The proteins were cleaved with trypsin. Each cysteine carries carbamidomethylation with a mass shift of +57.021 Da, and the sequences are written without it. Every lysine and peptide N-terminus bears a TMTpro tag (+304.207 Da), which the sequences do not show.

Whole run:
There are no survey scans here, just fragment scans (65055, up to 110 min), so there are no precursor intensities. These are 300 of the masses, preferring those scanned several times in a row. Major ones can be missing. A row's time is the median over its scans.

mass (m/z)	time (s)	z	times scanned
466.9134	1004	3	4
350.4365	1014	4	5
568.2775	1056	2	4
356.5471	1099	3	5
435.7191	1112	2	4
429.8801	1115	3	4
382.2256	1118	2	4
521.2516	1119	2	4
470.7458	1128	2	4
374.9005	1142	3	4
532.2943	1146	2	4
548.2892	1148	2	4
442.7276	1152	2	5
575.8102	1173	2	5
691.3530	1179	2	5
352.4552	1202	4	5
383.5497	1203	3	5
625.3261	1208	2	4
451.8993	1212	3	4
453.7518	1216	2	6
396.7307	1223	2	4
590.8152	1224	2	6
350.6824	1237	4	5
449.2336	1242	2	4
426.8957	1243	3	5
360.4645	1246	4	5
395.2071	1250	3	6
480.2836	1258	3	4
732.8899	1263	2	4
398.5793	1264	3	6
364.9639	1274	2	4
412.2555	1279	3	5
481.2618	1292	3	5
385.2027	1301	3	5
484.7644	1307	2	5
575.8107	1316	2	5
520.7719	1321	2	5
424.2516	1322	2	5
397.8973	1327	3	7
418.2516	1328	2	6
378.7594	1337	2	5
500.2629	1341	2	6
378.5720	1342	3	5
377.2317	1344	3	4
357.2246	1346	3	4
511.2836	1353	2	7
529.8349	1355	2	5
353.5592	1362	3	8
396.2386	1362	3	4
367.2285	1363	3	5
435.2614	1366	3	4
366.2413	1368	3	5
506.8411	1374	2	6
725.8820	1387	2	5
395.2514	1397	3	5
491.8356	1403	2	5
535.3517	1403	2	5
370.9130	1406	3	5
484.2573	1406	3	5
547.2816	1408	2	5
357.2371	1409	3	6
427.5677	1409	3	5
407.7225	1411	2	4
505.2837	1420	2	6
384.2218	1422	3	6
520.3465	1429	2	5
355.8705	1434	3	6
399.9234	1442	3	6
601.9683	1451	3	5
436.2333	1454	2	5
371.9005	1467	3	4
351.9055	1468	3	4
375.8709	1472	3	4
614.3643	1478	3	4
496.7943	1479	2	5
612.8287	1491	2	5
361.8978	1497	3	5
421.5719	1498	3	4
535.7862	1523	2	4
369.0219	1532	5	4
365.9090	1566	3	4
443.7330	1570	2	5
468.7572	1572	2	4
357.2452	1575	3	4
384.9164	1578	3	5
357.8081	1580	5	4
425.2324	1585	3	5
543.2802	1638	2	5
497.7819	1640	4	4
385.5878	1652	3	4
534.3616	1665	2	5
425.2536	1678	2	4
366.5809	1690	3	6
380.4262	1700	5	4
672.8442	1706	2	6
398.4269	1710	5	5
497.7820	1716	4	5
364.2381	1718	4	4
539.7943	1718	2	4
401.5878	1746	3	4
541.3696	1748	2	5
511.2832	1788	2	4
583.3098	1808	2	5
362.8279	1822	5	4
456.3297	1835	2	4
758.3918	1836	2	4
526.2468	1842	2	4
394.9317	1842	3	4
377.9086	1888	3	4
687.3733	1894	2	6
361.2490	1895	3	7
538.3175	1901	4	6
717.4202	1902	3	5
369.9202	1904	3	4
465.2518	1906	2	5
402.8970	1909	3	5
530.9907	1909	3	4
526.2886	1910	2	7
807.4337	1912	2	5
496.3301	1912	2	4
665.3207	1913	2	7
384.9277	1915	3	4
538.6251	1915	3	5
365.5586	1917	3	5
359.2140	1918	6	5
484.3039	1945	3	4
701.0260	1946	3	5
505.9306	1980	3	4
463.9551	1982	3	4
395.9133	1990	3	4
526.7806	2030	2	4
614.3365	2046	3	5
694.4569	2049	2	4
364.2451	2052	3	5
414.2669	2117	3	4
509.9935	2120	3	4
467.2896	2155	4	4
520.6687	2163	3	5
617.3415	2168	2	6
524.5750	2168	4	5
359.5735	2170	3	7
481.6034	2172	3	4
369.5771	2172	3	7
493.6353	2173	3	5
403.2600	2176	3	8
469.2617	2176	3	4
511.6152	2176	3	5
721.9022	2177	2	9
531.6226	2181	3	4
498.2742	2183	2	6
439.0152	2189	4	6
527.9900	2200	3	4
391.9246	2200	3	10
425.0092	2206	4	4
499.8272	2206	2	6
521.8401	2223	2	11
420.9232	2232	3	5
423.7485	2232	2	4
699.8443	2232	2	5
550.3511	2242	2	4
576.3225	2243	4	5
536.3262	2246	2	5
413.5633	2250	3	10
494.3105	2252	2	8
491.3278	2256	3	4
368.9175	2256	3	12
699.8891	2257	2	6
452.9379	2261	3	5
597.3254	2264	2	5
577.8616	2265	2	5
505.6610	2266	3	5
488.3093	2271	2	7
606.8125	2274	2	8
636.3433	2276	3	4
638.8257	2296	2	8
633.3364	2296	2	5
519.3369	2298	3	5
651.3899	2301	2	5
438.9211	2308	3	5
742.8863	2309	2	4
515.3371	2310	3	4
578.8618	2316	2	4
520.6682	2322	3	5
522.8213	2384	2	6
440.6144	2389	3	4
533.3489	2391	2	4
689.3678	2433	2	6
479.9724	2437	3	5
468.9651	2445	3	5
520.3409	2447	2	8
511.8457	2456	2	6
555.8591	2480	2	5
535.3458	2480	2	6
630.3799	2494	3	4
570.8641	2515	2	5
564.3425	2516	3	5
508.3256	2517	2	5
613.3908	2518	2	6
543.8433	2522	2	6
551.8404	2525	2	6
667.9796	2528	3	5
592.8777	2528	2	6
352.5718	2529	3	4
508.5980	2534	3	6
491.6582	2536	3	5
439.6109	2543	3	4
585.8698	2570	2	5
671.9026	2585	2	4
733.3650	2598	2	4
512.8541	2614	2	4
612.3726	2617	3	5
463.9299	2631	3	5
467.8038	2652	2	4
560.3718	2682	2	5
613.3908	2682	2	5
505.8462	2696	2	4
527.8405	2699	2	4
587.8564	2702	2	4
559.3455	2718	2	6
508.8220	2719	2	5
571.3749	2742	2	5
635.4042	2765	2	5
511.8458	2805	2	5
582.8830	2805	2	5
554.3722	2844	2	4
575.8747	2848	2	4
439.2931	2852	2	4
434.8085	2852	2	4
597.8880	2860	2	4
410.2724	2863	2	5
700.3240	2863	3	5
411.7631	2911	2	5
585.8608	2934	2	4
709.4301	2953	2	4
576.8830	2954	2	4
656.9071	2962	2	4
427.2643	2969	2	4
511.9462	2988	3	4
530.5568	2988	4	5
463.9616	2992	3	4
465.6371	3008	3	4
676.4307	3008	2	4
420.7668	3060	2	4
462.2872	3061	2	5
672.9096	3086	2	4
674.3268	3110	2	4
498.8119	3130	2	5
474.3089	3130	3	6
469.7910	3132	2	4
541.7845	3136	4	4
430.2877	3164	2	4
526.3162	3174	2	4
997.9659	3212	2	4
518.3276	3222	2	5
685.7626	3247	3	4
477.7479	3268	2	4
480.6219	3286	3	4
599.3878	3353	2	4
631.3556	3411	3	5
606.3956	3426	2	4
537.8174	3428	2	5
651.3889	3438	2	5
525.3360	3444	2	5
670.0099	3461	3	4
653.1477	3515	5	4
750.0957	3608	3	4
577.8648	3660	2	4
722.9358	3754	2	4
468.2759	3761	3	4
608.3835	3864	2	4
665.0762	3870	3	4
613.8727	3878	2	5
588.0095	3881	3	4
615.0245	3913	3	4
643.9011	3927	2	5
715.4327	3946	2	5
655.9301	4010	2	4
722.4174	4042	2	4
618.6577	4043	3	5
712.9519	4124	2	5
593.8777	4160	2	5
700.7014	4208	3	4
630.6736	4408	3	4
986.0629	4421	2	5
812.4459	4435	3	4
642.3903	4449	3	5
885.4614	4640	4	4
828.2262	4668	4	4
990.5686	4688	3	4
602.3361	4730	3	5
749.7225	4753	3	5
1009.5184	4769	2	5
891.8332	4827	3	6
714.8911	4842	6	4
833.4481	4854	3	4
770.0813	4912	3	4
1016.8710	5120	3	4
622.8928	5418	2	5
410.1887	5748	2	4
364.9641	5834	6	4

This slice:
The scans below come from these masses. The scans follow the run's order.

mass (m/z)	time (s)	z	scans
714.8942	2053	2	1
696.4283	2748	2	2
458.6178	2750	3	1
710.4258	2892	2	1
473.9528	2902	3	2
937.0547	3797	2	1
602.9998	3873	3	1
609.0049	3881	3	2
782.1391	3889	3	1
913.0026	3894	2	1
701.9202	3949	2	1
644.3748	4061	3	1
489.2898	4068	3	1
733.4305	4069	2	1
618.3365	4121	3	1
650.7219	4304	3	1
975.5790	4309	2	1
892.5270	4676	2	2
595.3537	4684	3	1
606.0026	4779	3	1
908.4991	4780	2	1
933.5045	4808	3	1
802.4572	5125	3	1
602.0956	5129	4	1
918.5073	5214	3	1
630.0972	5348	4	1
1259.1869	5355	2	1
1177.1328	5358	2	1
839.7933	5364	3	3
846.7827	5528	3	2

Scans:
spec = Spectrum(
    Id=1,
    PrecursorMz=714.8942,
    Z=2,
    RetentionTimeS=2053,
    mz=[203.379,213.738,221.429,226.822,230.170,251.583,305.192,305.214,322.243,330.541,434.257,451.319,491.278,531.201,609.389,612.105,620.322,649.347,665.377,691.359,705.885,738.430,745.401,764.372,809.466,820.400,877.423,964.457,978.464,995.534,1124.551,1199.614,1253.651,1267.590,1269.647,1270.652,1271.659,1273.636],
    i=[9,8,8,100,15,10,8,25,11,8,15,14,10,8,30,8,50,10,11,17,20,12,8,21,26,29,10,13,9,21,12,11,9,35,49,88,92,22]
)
Proposed sequence: EADAEGTK, 0.99
Peak annotations: y1 at 451.319, y3 at 609.389, y4 at 738.430, y5 at 809.466, y7 at 995.534, b1 at 434.257, b3 at 620.322, b4 at 691.359, b5 at 820.400, b6 at 877.423, b7 at 978.464, precursor-H2O²⁺ at 705.885, tag ion at 305.214

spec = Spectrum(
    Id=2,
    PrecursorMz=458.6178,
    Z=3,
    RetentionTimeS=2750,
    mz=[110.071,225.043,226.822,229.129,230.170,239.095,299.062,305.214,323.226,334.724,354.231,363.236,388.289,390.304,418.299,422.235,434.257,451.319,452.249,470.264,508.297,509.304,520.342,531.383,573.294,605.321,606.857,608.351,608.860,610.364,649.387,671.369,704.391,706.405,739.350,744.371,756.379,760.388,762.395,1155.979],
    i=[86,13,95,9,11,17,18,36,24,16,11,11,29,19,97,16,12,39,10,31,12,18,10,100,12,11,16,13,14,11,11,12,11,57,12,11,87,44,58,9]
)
Proposed sequence: LLHGES[Dehydrated]K, 0.70; LLHGE[Dehydrated]SK, 0.20
Peak annotations (top candidate): y1 at 451.319, y2 at 520.342, y3 at 649.387, y4 at 706.405, y5²⁺ at 422.235, b1 at 418.299, b2 at 531.383, b3²⁺ at 334.724, b4²⁺ at 363.236, y6-NH3²⁺ at 470.264, b4-H2O²⁺ at 354.231, a1 at 390.304, imm H at 110.071, tag ion at 305.214

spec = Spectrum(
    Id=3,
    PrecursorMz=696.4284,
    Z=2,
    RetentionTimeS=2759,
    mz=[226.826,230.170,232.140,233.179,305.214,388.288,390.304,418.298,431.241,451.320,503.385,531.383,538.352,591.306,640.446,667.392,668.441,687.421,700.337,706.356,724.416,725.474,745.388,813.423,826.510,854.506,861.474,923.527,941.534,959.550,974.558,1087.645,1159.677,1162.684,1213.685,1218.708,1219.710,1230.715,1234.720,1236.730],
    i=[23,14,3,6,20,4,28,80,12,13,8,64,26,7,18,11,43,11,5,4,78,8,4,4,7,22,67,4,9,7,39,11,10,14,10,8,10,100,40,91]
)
Proposed sequence: LLHGESK, 0.99
Peak annotations: y1 at 451.320, y2 at 538.352, y3 at 667.392, y4 at 724.416, y5 at 861.474, y5²⁺ at 431.241, y6 at 974.558, b1 at 418.298, b2 at 531.383, b3 at 668.441, b5 at 854.506, b6 at 941.534, b6-H2O at 923.527, a1 at 390.304, a2 at 503.385, a3 at 640.446, a5 at 826.510, precursor-H2O²⁺ at 687.421, tag ion at 305.214

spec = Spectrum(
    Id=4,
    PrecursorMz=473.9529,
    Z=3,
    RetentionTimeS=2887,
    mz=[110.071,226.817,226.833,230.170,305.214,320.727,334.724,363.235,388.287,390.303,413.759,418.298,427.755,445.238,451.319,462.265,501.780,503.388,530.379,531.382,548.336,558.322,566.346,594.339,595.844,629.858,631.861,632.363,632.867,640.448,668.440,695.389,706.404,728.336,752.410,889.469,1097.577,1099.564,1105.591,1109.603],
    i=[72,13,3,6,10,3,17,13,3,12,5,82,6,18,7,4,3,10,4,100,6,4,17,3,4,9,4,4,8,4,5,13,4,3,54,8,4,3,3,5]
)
Against scan 3, the neutral mass is about 27.99 Da heavier. Shared peaks include scan 3's b1, b2, b3 and y1. Shifted by that mass, divided by the ion's charge: that scan's y2 to 566.346, y3 to 695.389, y4 to 752.410, y5 to 889.469, y5²⁺ to 445.238.
Proposed sequence: LLHGES[Formyl]K, 0.90
Peak annotations: y1 at 451.319, y2 at 566.346, y3 at 695.389, y4 at 752.410, y5 at 889.469, y5²⁺ at 445.238, y6²⁺ at 501.780, b1 at 418.298, b2 at 531.382, b3 at 668.440, b3²⁺ at 334.724, b4²⁺ at 363.235, b5²⁺ at 427.755, y2-H2O at 548.336, a1 at 390.303, a2 at 503.388, a3 at 640.448, imm H at 110.071, tag ion at 305.214

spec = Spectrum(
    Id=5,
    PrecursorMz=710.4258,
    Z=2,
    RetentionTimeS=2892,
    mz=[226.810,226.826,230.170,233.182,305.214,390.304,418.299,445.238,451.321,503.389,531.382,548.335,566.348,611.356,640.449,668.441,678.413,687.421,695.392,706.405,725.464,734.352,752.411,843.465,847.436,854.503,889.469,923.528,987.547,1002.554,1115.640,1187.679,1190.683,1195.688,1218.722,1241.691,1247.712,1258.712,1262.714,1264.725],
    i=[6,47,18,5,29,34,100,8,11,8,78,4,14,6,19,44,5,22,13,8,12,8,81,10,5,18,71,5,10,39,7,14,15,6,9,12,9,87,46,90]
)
The same neutral mass as scan 4, in a different charge state and at about the same time. The peaks in common include that scan's b2, b3, y1, y2, y3, y4, y5 and y5²⁺.
Proposed sequence: LLHGES[Formyl]K, 0.90
Peak annotations: y1 at 451.321, y2 at 566.348, y3 at 695.392, y4 at 752.411, y5 at 889.469, y5²⁺ at 445.238, y6 at 1002.554, b1 at 418.299, b2 at 531.382, b3 at 668.441, b4 at 725.464, b5 at 854.503, y2-H2O at 548.335, a1 at 390.304, a2 at 503.389, a3 at 640.449, tag ion at 305.214

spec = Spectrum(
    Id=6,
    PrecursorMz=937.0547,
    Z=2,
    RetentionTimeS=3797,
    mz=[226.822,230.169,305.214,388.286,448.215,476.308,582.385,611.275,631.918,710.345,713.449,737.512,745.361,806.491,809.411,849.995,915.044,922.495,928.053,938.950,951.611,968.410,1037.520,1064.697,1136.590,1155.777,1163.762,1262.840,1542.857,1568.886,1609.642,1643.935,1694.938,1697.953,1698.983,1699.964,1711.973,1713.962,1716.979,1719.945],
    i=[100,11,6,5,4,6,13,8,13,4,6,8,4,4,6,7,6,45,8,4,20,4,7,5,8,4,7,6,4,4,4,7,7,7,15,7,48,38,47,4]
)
Proposed sequence: KVDLVVYTGDR, 0.99
Peak annotations: y4 at 448.215, y5 at 611.275, y6 at 710.345, y7 at 809.411, y8 at 922.495, y9 at 1037.520, y10 at 1136.590, b1 at 737.512, b3 at 951.611, b4 at 1064.697, b5 at 1163.762, b5²⁺ at 582.385, b6²⁺ at 631.918, b7²⁺ at 713.449, b10 at 1698.983, b10²⁺ at 849.995, precursor-H2O²⁺ at 928.053, tag ion at 305.214

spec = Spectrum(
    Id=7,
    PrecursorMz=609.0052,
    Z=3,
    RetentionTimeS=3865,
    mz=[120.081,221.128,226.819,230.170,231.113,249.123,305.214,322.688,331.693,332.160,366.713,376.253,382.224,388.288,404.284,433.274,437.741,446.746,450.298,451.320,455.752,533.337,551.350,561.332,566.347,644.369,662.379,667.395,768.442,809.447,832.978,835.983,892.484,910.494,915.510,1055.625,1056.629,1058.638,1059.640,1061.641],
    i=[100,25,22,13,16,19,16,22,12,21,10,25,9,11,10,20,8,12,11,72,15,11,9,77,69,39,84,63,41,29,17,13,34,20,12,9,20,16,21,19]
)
Proposed sequence: AGQTFTFTTDK, 0.99
Peak annotations: y1 at 451.320, y2 at 566.347, y3 at 667.395, y4 at 768.442, y5 at 915.510, b1 at 376.253, b2 at 433.274, b3 at 561.332, b4 at 662.379, b5 at 809.447, b6 at 910.494, b4-H2O at 644.369, b6-H2O at 892.484, a3 at 533.337, TF-CO internal at 221.128, TF-H2O internal at 231.113, TF internal at 249.123, imm F at 120.081, tag ion at 305.214

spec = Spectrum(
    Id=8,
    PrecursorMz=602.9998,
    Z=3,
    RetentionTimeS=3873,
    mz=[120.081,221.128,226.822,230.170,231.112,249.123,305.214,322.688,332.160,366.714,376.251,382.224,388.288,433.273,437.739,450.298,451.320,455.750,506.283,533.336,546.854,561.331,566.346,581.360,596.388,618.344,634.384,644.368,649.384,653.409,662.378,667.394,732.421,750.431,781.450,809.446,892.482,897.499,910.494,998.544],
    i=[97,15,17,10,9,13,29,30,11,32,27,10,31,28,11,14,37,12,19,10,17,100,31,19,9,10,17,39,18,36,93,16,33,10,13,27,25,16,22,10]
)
Relative to scan 7, this peptide measures about 18.02 Da lighter. Recurring here: scan 7's b2, b3, b4, b5, b6, y1, y2 and y3. Moved by the same mass: scan 7's y4 to 750.431, y5 to 897.499.
Proposed sequence: AGQTFTFT[Dehydrated]TDK, 0.65; AGQTFTFTT[Dehydrated]DK, 0.20
Peak annotations (top candidate): y1 at 451.320, y2 at 566.346, y3 at 667.394, y4 at 750.431, y5 at 897.499, y6 at 998.544, b1 at 376.251, b2 at 433.273, b3 at 561.331, b4 at 662.378, b5 at 809.446, b6 at 910.494, y3-H2O at 649.384, y4-H2O at 732.421, y4-H2O²⁺ at 366.714, b4-H2O at 644.368, b6-H2O at 892.482, a3 at 533.336, a4 at 634.384, a5 at 781.450, TF-CO internal at 221.128, FT[Dehydrated] internal at 231.112, TF internal at 249.123, TFT[Dehydrated] internal at 332.160, imm F at 120.081, tag ion at 305.214

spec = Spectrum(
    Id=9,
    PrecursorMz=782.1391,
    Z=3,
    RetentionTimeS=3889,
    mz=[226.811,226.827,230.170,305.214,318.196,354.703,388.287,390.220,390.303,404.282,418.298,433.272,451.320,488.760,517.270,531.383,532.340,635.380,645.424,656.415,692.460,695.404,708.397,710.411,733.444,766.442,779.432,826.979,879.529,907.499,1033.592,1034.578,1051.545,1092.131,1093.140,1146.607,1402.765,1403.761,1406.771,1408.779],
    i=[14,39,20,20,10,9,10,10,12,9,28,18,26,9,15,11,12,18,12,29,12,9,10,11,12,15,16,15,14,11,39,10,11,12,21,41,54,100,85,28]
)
Proposed sequence: QVYALKPEDIQK, 0.99
Peak annotations: y1 at 451.320, y3 at 692.460, y6 at 1033.592, y7²⁺ at 733.444, b1 at 433.272, b2 at 532.340, b3 at 695.404, b4 at 766.442, b5 at 879.529, b6²⁺ at 656.415, b9²⁺ at 826.979, tag ion at 305.214

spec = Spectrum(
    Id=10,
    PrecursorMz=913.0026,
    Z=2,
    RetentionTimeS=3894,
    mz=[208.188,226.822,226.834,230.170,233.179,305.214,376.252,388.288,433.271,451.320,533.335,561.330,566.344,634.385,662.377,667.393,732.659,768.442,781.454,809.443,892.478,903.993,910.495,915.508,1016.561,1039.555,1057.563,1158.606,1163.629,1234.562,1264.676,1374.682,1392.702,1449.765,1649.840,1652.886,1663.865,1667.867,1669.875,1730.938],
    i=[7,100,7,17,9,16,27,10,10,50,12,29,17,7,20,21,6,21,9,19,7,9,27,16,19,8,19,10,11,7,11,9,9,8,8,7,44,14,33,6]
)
Same neutral mass as scan 7, in a different charge state and at about the same time. Recurring here: that scan's b4, b5, b6, y1, y2, y3, y4 and y5.
Proposed sequence: AGQTFTFTTDK, 0.99
Peak annotations: y1 at 451.320, y2 at 566.344, y3 at 667.393, y4 at 768.442, y5 at 915.508, y6 at 1016.561, y7 at 1163.629, y8 at 1264.676, y10 at 1449.765, b1 at 376.252, b2 at 433.271, b3 at 561.330, b4 at 662.377, b5 at 809.443, b6 at 910.495, b7 at 1057.563, b8 at 1158.606, b10 at 1374.682, b6-H2O at 892.478, b7-H2O at 1039.555, a3 at 533.335, a4 at 634.385, a5 at 781.454, precursor-H2O²⁺ at 903.993, tag ion at 305.214

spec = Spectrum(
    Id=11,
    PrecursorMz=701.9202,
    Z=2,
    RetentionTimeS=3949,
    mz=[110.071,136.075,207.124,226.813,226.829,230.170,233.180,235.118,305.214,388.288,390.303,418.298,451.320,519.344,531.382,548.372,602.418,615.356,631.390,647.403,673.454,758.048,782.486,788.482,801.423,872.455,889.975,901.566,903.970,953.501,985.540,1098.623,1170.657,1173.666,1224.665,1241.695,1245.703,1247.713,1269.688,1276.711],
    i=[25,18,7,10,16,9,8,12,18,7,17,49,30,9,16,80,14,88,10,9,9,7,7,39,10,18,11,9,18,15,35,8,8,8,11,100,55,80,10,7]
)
Proposed sequence: LLAADLQQAR, 0.99
Peak annotations: y5 at 615.356, y7 at 801.423, y8 at 872.455, y9 at 985.540, b1 at 418.298, b2 at 531.382, b3 at 602.418, b4 at 673.454, b5 at 788.482, b6 at 901.566, a1 at 390.303, tag ion at 305.214

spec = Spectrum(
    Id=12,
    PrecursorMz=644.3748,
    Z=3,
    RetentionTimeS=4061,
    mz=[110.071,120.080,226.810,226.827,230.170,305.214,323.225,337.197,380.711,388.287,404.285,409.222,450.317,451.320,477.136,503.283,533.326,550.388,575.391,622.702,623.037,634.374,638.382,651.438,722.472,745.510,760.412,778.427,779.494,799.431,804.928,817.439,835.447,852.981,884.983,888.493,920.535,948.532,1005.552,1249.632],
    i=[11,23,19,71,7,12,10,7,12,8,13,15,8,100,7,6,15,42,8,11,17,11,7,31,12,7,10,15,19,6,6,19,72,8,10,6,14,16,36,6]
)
Proposed sequence: VETGSGIGFGATVK, 0.99
Peak annotations: y1 at 451.320, y2 at 550.388, y3 at 651.438, y4 at 722.472, y5 at 779.494, b1 at 404.285, b2 at 533.326, b3 at 634.374, b5 at 778.427, b6 at 835.447, b7 at 948.532, b8 at 1005.552, b5-H2O at 760.412, b6-H2O at 817.439, a7 at 920.535, imm F at 120.080, tag ion at 305.214

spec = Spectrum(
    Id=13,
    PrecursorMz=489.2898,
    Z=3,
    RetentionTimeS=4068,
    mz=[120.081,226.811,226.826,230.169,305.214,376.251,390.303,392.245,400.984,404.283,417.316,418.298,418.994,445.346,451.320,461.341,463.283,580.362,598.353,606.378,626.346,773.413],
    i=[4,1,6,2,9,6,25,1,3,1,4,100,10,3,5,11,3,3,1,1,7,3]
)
Proposed sequence: SAYFLEK, 0.90
Peak annotations: y1 at 451.320, y2 at 580.362, b1 at 392.245, b2 at 463.283, b3 at 626.346, b4 at 773.413, a3 at 598.353, imm F at 120.081, tag ion at 305.214

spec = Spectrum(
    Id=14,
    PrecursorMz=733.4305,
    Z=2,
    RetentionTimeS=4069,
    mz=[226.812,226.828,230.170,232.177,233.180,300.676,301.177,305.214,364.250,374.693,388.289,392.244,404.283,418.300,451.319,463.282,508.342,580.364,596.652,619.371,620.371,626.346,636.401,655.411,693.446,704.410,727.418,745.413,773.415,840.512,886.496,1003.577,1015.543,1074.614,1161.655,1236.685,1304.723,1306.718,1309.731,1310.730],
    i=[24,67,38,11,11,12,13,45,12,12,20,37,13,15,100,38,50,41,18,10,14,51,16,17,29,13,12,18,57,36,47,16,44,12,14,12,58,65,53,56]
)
The same neutral mass as scan 13, at another charge and at about the same time. Shared peaks include that scan's b1, b2, b3, b4, y1 and y2.
Proposed sequence: SAYFLEK, 0.99
Peak annotations: y1 at 451.319, y2 at 580.364, y3 at 693.446, y4 at 840.512, y5 at 1003.577, y6 at 1074.614, b1 at 392.244, b2 at 463.282, b3 at 626.346, b4 at 773.415, b5 at 886.496, b6 at 1015.543, a1 at 364.250, tag ion at 305.214

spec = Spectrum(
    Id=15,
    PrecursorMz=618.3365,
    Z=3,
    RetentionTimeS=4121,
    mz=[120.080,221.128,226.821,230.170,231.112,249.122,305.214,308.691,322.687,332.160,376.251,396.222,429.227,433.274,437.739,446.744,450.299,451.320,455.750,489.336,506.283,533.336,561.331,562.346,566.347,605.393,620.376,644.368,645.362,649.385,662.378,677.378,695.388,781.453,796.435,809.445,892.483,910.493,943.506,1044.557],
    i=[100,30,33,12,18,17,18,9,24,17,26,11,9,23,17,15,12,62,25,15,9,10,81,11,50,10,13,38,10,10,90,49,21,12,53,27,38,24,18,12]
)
Compared with scan 7, this peptide measures about 27.99 Da heavier. Recurring here: that scan's b1, b2, b3, b4, b5, b6, y1 and y2. Moved by the same mass: scan 7's y3 to 695.388, y4 to 796.435, y5 to 943.506.
Proposed sequence: AGQTFTFTT[Formyl]DK, 0.80; AGQTFTFT[Formyl]TDK, 0.05
Peak annotations (top candidate): y1 at 451.320, y2 at 566.347, y3 at 695.388, y4 at 796.435, y5 at 943.506, y6 at 1044.557, b1 at 376.251, b2 at 433.274, b3 at 561.331, b4 at 662.378, b5 at 809.445, b6 at 910.493, y3-H2O at 677.378, b4-H2O at 644.368, b6-H2O at 892.483, a3 at 533.336, a5 at 781.453, TF-CO internal at 221.128, TF-H2O internal at 231.112, TF internal at 249.122, imm F at 120.080, tag ion at 305.214

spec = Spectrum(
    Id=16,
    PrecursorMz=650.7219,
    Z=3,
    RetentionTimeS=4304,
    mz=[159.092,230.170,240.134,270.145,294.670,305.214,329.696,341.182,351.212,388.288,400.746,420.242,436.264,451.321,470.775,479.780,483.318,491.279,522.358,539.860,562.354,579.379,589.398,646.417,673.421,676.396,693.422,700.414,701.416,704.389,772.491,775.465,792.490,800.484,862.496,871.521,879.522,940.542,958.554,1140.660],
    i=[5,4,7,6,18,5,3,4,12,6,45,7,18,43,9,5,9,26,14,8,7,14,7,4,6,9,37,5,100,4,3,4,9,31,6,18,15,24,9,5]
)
Proposed sequence: DAPLVASLSVNQK, 0.99
Peak annotations: y1 at 451.321, y2 at 579.379, y3 at 693.422, y4 at 792.490, y5 at 879.522, b1 at 420.242, b2 at 491.279, b4 at 701.416, b5 at 800.484, b6 at 871.521, b7 at 958.554, y2-NH3 at 562.354, y3-NH3 at 676.396, y4-NH3 at 775.465, y5-NH3 at 862.496, b7-H2O at 940.542, b9-H2O at 1140.660, a4 at 673.421, a5 at 772.491, tag ion at 305.214

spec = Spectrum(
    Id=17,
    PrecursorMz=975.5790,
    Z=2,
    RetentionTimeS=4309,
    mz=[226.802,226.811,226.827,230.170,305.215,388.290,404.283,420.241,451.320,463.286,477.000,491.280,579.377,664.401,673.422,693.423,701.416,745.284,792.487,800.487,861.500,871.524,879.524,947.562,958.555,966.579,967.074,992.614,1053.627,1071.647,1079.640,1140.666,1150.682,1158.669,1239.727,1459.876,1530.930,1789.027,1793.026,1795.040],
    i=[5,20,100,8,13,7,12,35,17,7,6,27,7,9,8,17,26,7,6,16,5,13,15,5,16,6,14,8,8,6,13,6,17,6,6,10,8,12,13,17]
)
Same neutral mass as scan 16, in a different charge state and at about the same time. The peaks in common include that scan's b5, b6, b7, y1, y2, y3, y4 and y5.
Proposed sequence: DAPLVASLSVNQK, 0.99
Peak annotations: y1 at 451.320, y2 at 579.377, y3 at 693.423, y4 at 792.487, y5 at 879.524, y6 at 992.614, y7 at 1079.640, y8 at 1150.682, y11 at 1459.876, y12 at 1530.930, b1 at 420.241, b2 at 491.280, b4 at 701.416, b5 at 800.487, b6 at 871.524, b7 at 958.555, b8 at 1071.647, b9 at 1158.669, b8-H2O at 1053.627, b9-H2O at 1140.666, b10-H2O at 1239.727, a2 at 463.286, a4 at 673.422, precursor-H2O²⁺ at 966.579, precursor-NH3²⁺ at 967.074, tag ion at 305.215

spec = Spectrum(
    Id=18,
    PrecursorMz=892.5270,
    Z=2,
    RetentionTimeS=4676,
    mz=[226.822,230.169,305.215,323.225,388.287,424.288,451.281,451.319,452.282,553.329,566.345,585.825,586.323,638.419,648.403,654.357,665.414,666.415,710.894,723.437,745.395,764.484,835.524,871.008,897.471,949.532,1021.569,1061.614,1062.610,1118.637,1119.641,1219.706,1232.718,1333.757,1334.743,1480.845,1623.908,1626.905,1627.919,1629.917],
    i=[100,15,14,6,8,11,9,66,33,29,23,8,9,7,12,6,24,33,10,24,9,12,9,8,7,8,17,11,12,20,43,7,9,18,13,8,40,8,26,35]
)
Proposed sequence: FTLGPEAVVDK, 0.99
Peak annotations: y1 at 451.319, y2 at 566.345, y3 at 665.414, y4 at 764.484, y5 at 835.524, y7 at 1061.614, y8 at 1118.637, b1 at 452.282, b2 at 553.329, b3 at 666.415, b4 at 723.437, b6 at 949.532, b8 at 1119.641, b3-H2O at 648.403, a1 at 424.288, a3 at 638.419, tag ion at 305.215, y7 isotope at 1062.610

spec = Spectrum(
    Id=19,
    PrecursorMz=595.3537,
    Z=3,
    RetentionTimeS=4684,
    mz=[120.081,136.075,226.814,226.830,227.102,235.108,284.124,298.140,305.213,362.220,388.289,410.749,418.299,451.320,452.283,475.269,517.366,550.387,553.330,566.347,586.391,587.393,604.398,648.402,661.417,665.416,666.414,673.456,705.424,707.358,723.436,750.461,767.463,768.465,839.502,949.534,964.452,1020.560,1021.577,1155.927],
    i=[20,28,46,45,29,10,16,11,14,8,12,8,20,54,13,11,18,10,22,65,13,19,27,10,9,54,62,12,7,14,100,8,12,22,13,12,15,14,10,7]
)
Same neutral mass as scan 18, at another charge and at about the same time. The peaks in common include that scan's b1, b2, b3, b4, b6, y1, y2 and y3.
Proposed sequence: FTLGPEAVVDK, 0.99
Peak annotations: y1 at 451.320, y2 at 566.347, y3 at 665.416, b1 at 452.283, b2 at 553.330, b3 at 666.414, b4 at 723.436, b6 at 949.534, b7 at 1020.560, b3-H2O at 648.402, b4-H2O at 705.424, PE internal at 227.102, GPE internal at 284.124, PEA internal at 298.140, imm F at 120.081, tag ion at 305.213

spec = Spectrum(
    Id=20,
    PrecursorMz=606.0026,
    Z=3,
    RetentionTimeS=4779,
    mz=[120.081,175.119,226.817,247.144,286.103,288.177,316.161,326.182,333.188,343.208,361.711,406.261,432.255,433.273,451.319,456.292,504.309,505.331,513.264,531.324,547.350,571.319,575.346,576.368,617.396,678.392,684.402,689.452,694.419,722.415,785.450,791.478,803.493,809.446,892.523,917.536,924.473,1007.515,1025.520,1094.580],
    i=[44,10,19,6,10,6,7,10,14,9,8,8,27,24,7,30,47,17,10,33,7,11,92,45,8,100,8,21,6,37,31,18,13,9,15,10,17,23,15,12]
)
Proposed sequence: QAAFSDTIFVVGTR, 0.99
Peak annotations: y1 at 175.119, y3 at 333.188, y4 at 432.255, y5 at 531.324, y6 at 678.392, y7 at 791.478, y8 at 892.523, y10 at 1094.580, b1 at 433.273, b2 at 504.309, b3 at 575.346, b4 at 722.415, b5 at 809.446, b6 at 924.473, b7 at 1025.520, y3-NH3 at 316.161, b7-H2O at 1007.515, a3 at 547.350, a4 at 694.419, FV internal at 247.144, imm F at 120.081
Looks chimeric with: TVALNNITLDIPAR, charge 3, m/z 605.69; its peaks: y3 at 343.208, y4 at 456.292, b2 at 505.331, y5 at 571.319, b3 at 576.368, y6 at 684.402, b4 at 689.452, y7 at 785.450, b5 at 803.493, b6 at 917.536

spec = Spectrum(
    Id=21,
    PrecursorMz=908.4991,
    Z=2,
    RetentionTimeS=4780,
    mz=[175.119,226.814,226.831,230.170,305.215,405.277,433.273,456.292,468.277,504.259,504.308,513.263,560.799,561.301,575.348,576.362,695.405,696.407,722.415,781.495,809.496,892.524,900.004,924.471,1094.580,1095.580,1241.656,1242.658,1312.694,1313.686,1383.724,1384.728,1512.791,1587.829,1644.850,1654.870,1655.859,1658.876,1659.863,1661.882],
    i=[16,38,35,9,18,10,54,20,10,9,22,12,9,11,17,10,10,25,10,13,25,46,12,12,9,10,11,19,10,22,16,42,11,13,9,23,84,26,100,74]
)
The same neutral mass as scan 20, at another charge and at about the same time. The peaks in common include scan 20's b1, b2, b3, b4, b6, y1, y8 and y10.
Proposed sequence: QAAFSDTIFVVGTR, 0.99
Peak annotations: y1 at 175.119, y8 at 892.524, y10 at 1094.580, y11 at 1241.656, y12 at 1312.694, y13 at 1383.724, b1 at 433.273, b2 at 504.308, b3 at 575.348, b4 at 722.415, b6 at 924.471, b10 at 1384.728, a1 at 405.277, tag ion at 305.215, y10 isotope at 1095.580

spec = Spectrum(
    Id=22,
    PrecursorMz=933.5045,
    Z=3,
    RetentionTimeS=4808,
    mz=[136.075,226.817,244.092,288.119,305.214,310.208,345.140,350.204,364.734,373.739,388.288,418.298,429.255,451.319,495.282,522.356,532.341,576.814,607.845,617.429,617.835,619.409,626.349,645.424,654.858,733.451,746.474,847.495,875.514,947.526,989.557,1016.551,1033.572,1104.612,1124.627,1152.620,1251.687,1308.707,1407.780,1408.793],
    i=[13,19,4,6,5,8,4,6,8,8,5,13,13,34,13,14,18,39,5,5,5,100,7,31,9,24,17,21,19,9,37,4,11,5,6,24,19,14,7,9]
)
Proposed sequence: INITENYVGVTGEAWNNPAK, 0.99
Peak annotations: y1 at 451.319, y2 at 522.356, y3 at 619.409, y3²⁺ at 310.208, y4 at 733.451, y5 at 847.495, y6 at 1033.572, y7 at 1104.612, b1 at 418.298, b2 at 532.341, b3 at 645.424, b4 at 746.474, b5 at 875.514, b6 at 989.557, b7 at 1152.620, b8 at 1251.687, b9 at 1308.707, b10 at 1407.780, y6-NH3 at 1016.551, a3 at 617.429, a7 at 1124.627, EN internal at 244.092, TGE internal at 288.119, TEN internal at 345.140, imm Y at 136.075, tag ion at 305.214, b10 isotope at 1408.793

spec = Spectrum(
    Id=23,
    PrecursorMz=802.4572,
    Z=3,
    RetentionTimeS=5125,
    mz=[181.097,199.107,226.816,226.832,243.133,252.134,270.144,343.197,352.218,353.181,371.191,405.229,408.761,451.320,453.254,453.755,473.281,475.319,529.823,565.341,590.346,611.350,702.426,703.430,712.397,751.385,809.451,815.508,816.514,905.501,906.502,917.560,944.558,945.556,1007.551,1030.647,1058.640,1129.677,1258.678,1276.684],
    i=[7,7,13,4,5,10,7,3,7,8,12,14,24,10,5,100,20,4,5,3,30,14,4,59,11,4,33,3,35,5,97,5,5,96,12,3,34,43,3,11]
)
Proposed sequence: GLDLLEIAPTATPPTCK, 0.99
Peak annotations: y1 at 451.320, y2 at 611.350, y3 at 712.397, y4 at 809.451, y4²⁺ at 405.229, y5 at 906.502, y5²⁺ at 453.755, y6 at 1007.551, y9 at 1276.684, b2 at 475.319, b3 at 590.346, b4 at 703.430, b5 at 816.514, b6 at 945.556, b7 at 1058.640, b8 at 1129.677, y9-H2O at 1258.678, a6 at 917.560, a7 at 1030.647, PT-H2O internal at 181.097, PT internal at 199.107, LE internal at 243.133, APT-H2O internal at 252.134, APT internal at 270.144, PTAT internal at 371.191

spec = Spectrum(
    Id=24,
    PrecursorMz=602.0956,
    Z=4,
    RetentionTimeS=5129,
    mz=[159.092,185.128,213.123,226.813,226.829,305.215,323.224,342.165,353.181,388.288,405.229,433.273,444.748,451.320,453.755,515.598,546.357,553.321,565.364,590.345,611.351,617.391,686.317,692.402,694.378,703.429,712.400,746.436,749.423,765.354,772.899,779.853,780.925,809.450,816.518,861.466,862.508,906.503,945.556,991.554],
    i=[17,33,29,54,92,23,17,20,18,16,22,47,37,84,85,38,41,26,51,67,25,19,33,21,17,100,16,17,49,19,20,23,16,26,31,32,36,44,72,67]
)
Same neutral mass as scan 23, at another charge and at about the same time. The peaks in common include that scan's b6, y1, y2, y3, y4, y4²⁺, y5 and y5²⁺.
Proposed sequence: GLDLLEIAPTATPPTCK, 0.99
Peak annotations: y1 at 451.320, y2 at 611.351, y3 at 712.400, y4 at 809.450, y4²⁺ at 405.229, y5 at 906.503, y5²⁺ at 453.755, b3 at 590.345, b4 at 703.429, b5 at 816.518, b6 at 945.556, y5-H2O²⁺ at 444.748, IA internal at 185.128, tag ion at 305.215

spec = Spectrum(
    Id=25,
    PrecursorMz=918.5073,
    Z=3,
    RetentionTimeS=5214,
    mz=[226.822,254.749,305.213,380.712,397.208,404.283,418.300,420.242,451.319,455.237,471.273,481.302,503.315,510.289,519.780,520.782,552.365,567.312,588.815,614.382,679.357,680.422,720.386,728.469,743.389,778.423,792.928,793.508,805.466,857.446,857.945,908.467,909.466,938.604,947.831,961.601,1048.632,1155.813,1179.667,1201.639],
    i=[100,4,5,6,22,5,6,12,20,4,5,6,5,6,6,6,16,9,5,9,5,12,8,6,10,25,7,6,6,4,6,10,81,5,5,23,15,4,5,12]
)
Proposed sequence: N[Deamidated]GTTVMPGLELGVMSPALQTK, 0.98
Peak annotations: y1 at 451.319, y2 at 552.365, y3 at 680.422, y4 at 793.508, y6 at 961.601, y6²⁺ at 481.302, y7 at 1048.632, y8 at 1179.667, b1 at 420.242, b4 at 679.357, b5 at 778.423, b6 at 909.466, PGLE internal at 397.208, PGLEL internal at 510.289, PGLELG internal at 567.312, tag ion at 305.213

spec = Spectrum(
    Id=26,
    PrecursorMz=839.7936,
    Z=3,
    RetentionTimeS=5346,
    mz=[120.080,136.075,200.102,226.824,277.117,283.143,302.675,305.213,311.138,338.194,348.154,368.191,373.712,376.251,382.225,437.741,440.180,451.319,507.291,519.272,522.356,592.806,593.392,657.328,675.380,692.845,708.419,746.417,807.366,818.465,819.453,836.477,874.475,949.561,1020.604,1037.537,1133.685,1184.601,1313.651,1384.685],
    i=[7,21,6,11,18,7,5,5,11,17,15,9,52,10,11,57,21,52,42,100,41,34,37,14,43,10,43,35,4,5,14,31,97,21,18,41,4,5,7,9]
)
Proposed sequence: AMPAAQYFEAIALQDAAK, 0.99
Peak annotations: y1 at 451.319, y2 at 522.356, y3 at 593.392, y4 at 708.419, y5 at 836.477, y6 at 949.561, y7 at 1020.604, y8 at 1133.685, b1 at 376.251, b2 at 507.291, b4 at 675.380, b5 at 746.417, b6 at 874.475, b7 at 1037.537, b8 at 1184.601, b9 at 1313.651, b10 at 1384.685, y5-H2O at 818.465, y5-NH3 at 819.453, AQ internal at 200.102, FE internal at 277.117, YF-CO internal at 283.143, YF internal at 311.138, FEA internal at 348.154, PAAQ internal at 368.191, YFE internal at 440.180, imm F at 120.080, imm Y at 136.075, tag ion at 305.213

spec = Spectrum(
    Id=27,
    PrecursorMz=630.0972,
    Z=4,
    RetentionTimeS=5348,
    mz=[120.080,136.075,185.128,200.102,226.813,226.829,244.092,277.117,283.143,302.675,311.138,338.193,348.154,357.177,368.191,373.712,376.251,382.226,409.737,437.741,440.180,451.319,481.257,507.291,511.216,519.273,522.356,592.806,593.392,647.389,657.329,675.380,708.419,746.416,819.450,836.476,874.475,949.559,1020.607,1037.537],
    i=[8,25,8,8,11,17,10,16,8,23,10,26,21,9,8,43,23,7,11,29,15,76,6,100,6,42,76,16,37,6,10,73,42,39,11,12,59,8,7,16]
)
Same neutral mass as scan 26, at another charge and at about the same time. Recurring here: scan 26's b7, y1, y2, y3, y4, y5, y6 and y7.
Proposed sequence: AMPAAQYFEAIALQDAAK, 0.99
Peak annotations: y1 at 451.319, y2 at 522.356, y3 at 593.392, y4 at 708.419, y5 at 836.476, y6 at 949.559, y7 at 1020.607, b1 at 376.251, b2 at 507.291, b4 at 675.380, b5 at 746.416, b6 at 874.475, b7 at 1037.537, y5-NH3 at 819.450, y5-H2O²⁺ at 409.737, a4 at 647.389, AI internal at 185.128, AQ internal at 200.102, QD internal at 244.092, FE internal at 277.117, YF-CO internal at 283.143, YF internal at 311.138, FEA internal at 348.154, LQD internal at 357.177, PAAQ internal at 368.191, YFE internal at 440.180, YFEA internal at 511.216, imm F at 120.080, imm Y at 136.075

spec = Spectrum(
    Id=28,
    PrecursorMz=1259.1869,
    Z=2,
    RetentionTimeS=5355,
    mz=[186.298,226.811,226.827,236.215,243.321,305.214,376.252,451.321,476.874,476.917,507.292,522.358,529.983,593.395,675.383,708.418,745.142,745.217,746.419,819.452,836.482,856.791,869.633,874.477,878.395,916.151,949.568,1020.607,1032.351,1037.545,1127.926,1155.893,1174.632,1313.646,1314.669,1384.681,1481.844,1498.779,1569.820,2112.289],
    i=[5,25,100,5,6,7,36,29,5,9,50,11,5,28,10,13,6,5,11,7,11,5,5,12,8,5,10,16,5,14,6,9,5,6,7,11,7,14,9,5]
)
The same neutral mass as scan 26, at another charge and at about the same time. The peaks in common include scan 26's b10, y1, y2, y3, y4, y5, y6 and y7.
Proposed sequence: AMPAAQYFEAIALQDAAK, 0.99
Peak annotations: y1 at 451.321, y2 at 522.358, y3 at 593.395, y4 at 708.418, y5 at 836.482, y6 at 949.568, y7 at 1020.607, b1 at 376.252, b2 at 507.292, b4 at 675.383, b5 at 746.419, b6 at 874.477, b7 at 1037.545, b9 at 1313.646, b10 at 1384.681, y5-NH3 at 819.452, tag ion at 305.214

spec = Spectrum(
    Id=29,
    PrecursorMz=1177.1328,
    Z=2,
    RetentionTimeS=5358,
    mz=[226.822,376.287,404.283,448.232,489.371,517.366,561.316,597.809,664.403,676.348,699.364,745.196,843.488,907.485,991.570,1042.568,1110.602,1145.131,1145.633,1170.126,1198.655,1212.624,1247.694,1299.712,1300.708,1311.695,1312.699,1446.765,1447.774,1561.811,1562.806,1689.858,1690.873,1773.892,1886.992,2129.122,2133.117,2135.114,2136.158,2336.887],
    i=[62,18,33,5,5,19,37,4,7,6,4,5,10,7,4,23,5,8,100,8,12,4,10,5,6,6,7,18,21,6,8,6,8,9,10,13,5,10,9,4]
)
Proposed sequence: VLM[Oxidation]QDFTGVPAVVDLAAMR, 0.99
Peak annotations: y4 at 448.232, y5 at 561.316, y6 at 676.348, y10 at 1042.568, y12 at 1198.655, y13 at 1299.712, y14 at 1446.765, y15 at 1561.811, y16 at 1689.858, b1 at 404.283, b2 at 517.366, b3 at 664.403, b5 at 907.485, b8 at 1212.624, b9 at 1311.695, b5-CH4SO at 843.488, b9-CH4SO at 1247.694, a1 at 376.287, a2 at 489.371, precursor-CH4SO²⁺ at 1145.131, y13 isotope at 1300.708, b9 isotope at 1312.699, y14 isotope at 1447.774, y15 isotope at 1562.806, y16 isotope at 1690.873

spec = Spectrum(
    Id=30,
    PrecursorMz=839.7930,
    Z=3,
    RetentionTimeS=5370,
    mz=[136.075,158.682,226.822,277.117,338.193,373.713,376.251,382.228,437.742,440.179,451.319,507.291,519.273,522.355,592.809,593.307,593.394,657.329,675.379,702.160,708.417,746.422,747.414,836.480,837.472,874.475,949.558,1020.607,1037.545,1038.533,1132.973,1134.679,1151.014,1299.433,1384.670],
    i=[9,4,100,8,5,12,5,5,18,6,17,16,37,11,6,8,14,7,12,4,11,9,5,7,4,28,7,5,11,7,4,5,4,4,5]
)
The same precursor as scan 26 and at about the same time. Shared peaks include that scan's b10, y1, y2, y3, y4, y5, y6 and y7.
Proposed sequence: AMPAAQYFEAIALQDAAK, 0.99
Peak annotations: y1 at 451.319, y2 at 522.355, y3 at 593.394, y4 at 708.417, y5 at 836.480, y6 at 949.558, y7 at 1020.607, b1 at 376.251, b2 at 507.291, b4 at 675.379, b5 at 746.422, b6 at 874.475, b7 at 1037.545, b10 at 1384.670, YFE internal at 440.179, imm Y at 136.075

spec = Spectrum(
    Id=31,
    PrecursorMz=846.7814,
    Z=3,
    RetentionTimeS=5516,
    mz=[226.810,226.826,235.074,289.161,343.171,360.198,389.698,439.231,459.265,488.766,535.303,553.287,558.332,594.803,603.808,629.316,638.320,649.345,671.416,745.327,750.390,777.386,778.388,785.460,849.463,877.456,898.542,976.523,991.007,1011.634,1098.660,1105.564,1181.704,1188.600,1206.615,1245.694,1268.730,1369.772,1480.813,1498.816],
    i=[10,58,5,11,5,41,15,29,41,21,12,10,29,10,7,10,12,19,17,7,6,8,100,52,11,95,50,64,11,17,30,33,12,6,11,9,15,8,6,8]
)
Proposed sequence: TENEVVETSM[Oxidation]SLLNLVVANR, 0.99
Peak annotations: y2 at 289.161, y3 at 360.198, y4 at 459.265, y5 at 558.332, y6 at 671.416, y7 at 785.460, y8 at 898.542, y9 at 1011.634, y10 at 1098.660, y11 at 1245.694, b2 at 535.303, b3 at 649.345, b4 at 778.388, b5 at 877.456, b6 at 976.523, b7 at 1105.564, b8 at 1206.615, y3-NH3 at 343.171, y12-CH4SO at 1268.730, y13-CH4SO at 1369.772, y14-CH4SO at 1498.816, b8-H2O at 1188.600, a4 at 750.390, a5 at 849.463, SM[Oxidation] internal at 235.074

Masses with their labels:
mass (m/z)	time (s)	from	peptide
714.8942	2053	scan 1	EADAEGTK
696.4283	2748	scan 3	LLHGESK
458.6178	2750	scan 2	LLHGES[Dehydrated]K (site uncertain)
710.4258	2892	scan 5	LLHGES[Formyl]K
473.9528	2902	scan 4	LLHGES[Formyl]K
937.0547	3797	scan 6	KVDLVVYTGDR
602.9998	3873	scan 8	AGQTFTFT[Dehydrated]TDK (site uncertain)
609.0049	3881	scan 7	AGQTFTFTTDK
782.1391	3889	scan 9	QVYALKPEDIQK
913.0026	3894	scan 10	AGQTFTFTTDK
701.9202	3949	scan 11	LLAADLQQAR
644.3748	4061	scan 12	VETGSGIGFGATVK
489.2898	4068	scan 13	SAYFLEK
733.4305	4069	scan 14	SAYFLEK
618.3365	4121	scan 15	AGQTFTFTT[Formyl]DK (site uncertain)
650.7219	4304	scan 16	DAPLVASLSVNQK
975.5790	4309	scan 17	DAPLVASLSVNQK
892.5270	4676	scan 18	FTLGPEAVVDK
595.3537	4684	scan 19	FTLGPEAVVDK
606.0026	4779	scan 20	QAAFSDTIFVVGTR
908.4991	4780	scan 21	QAAFSDTIFVVGTR
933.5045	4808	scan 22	INITENYVGVTGEAWNNPAK
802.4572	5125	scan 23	GLDLLEIAPTATPPTCK
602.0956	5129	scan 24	GLDLLEIAPTATPPTCK
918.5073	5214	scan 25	N[Deamidated]GTTVMPGLELGVMSPALQTK
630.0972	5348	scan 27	AMPAAQYFEAIALQDAAK
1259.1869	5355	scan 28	AMPAAQYFEAIALQDAAK
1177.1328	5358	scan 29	VLM[Oxidation]QDFTGVPAVVDLAAMR
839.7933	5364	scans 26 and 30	AMPAAQYFEAIALQDAAK
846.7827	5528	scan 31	TENEVVETSM[Oxidation]SLLNLVVANR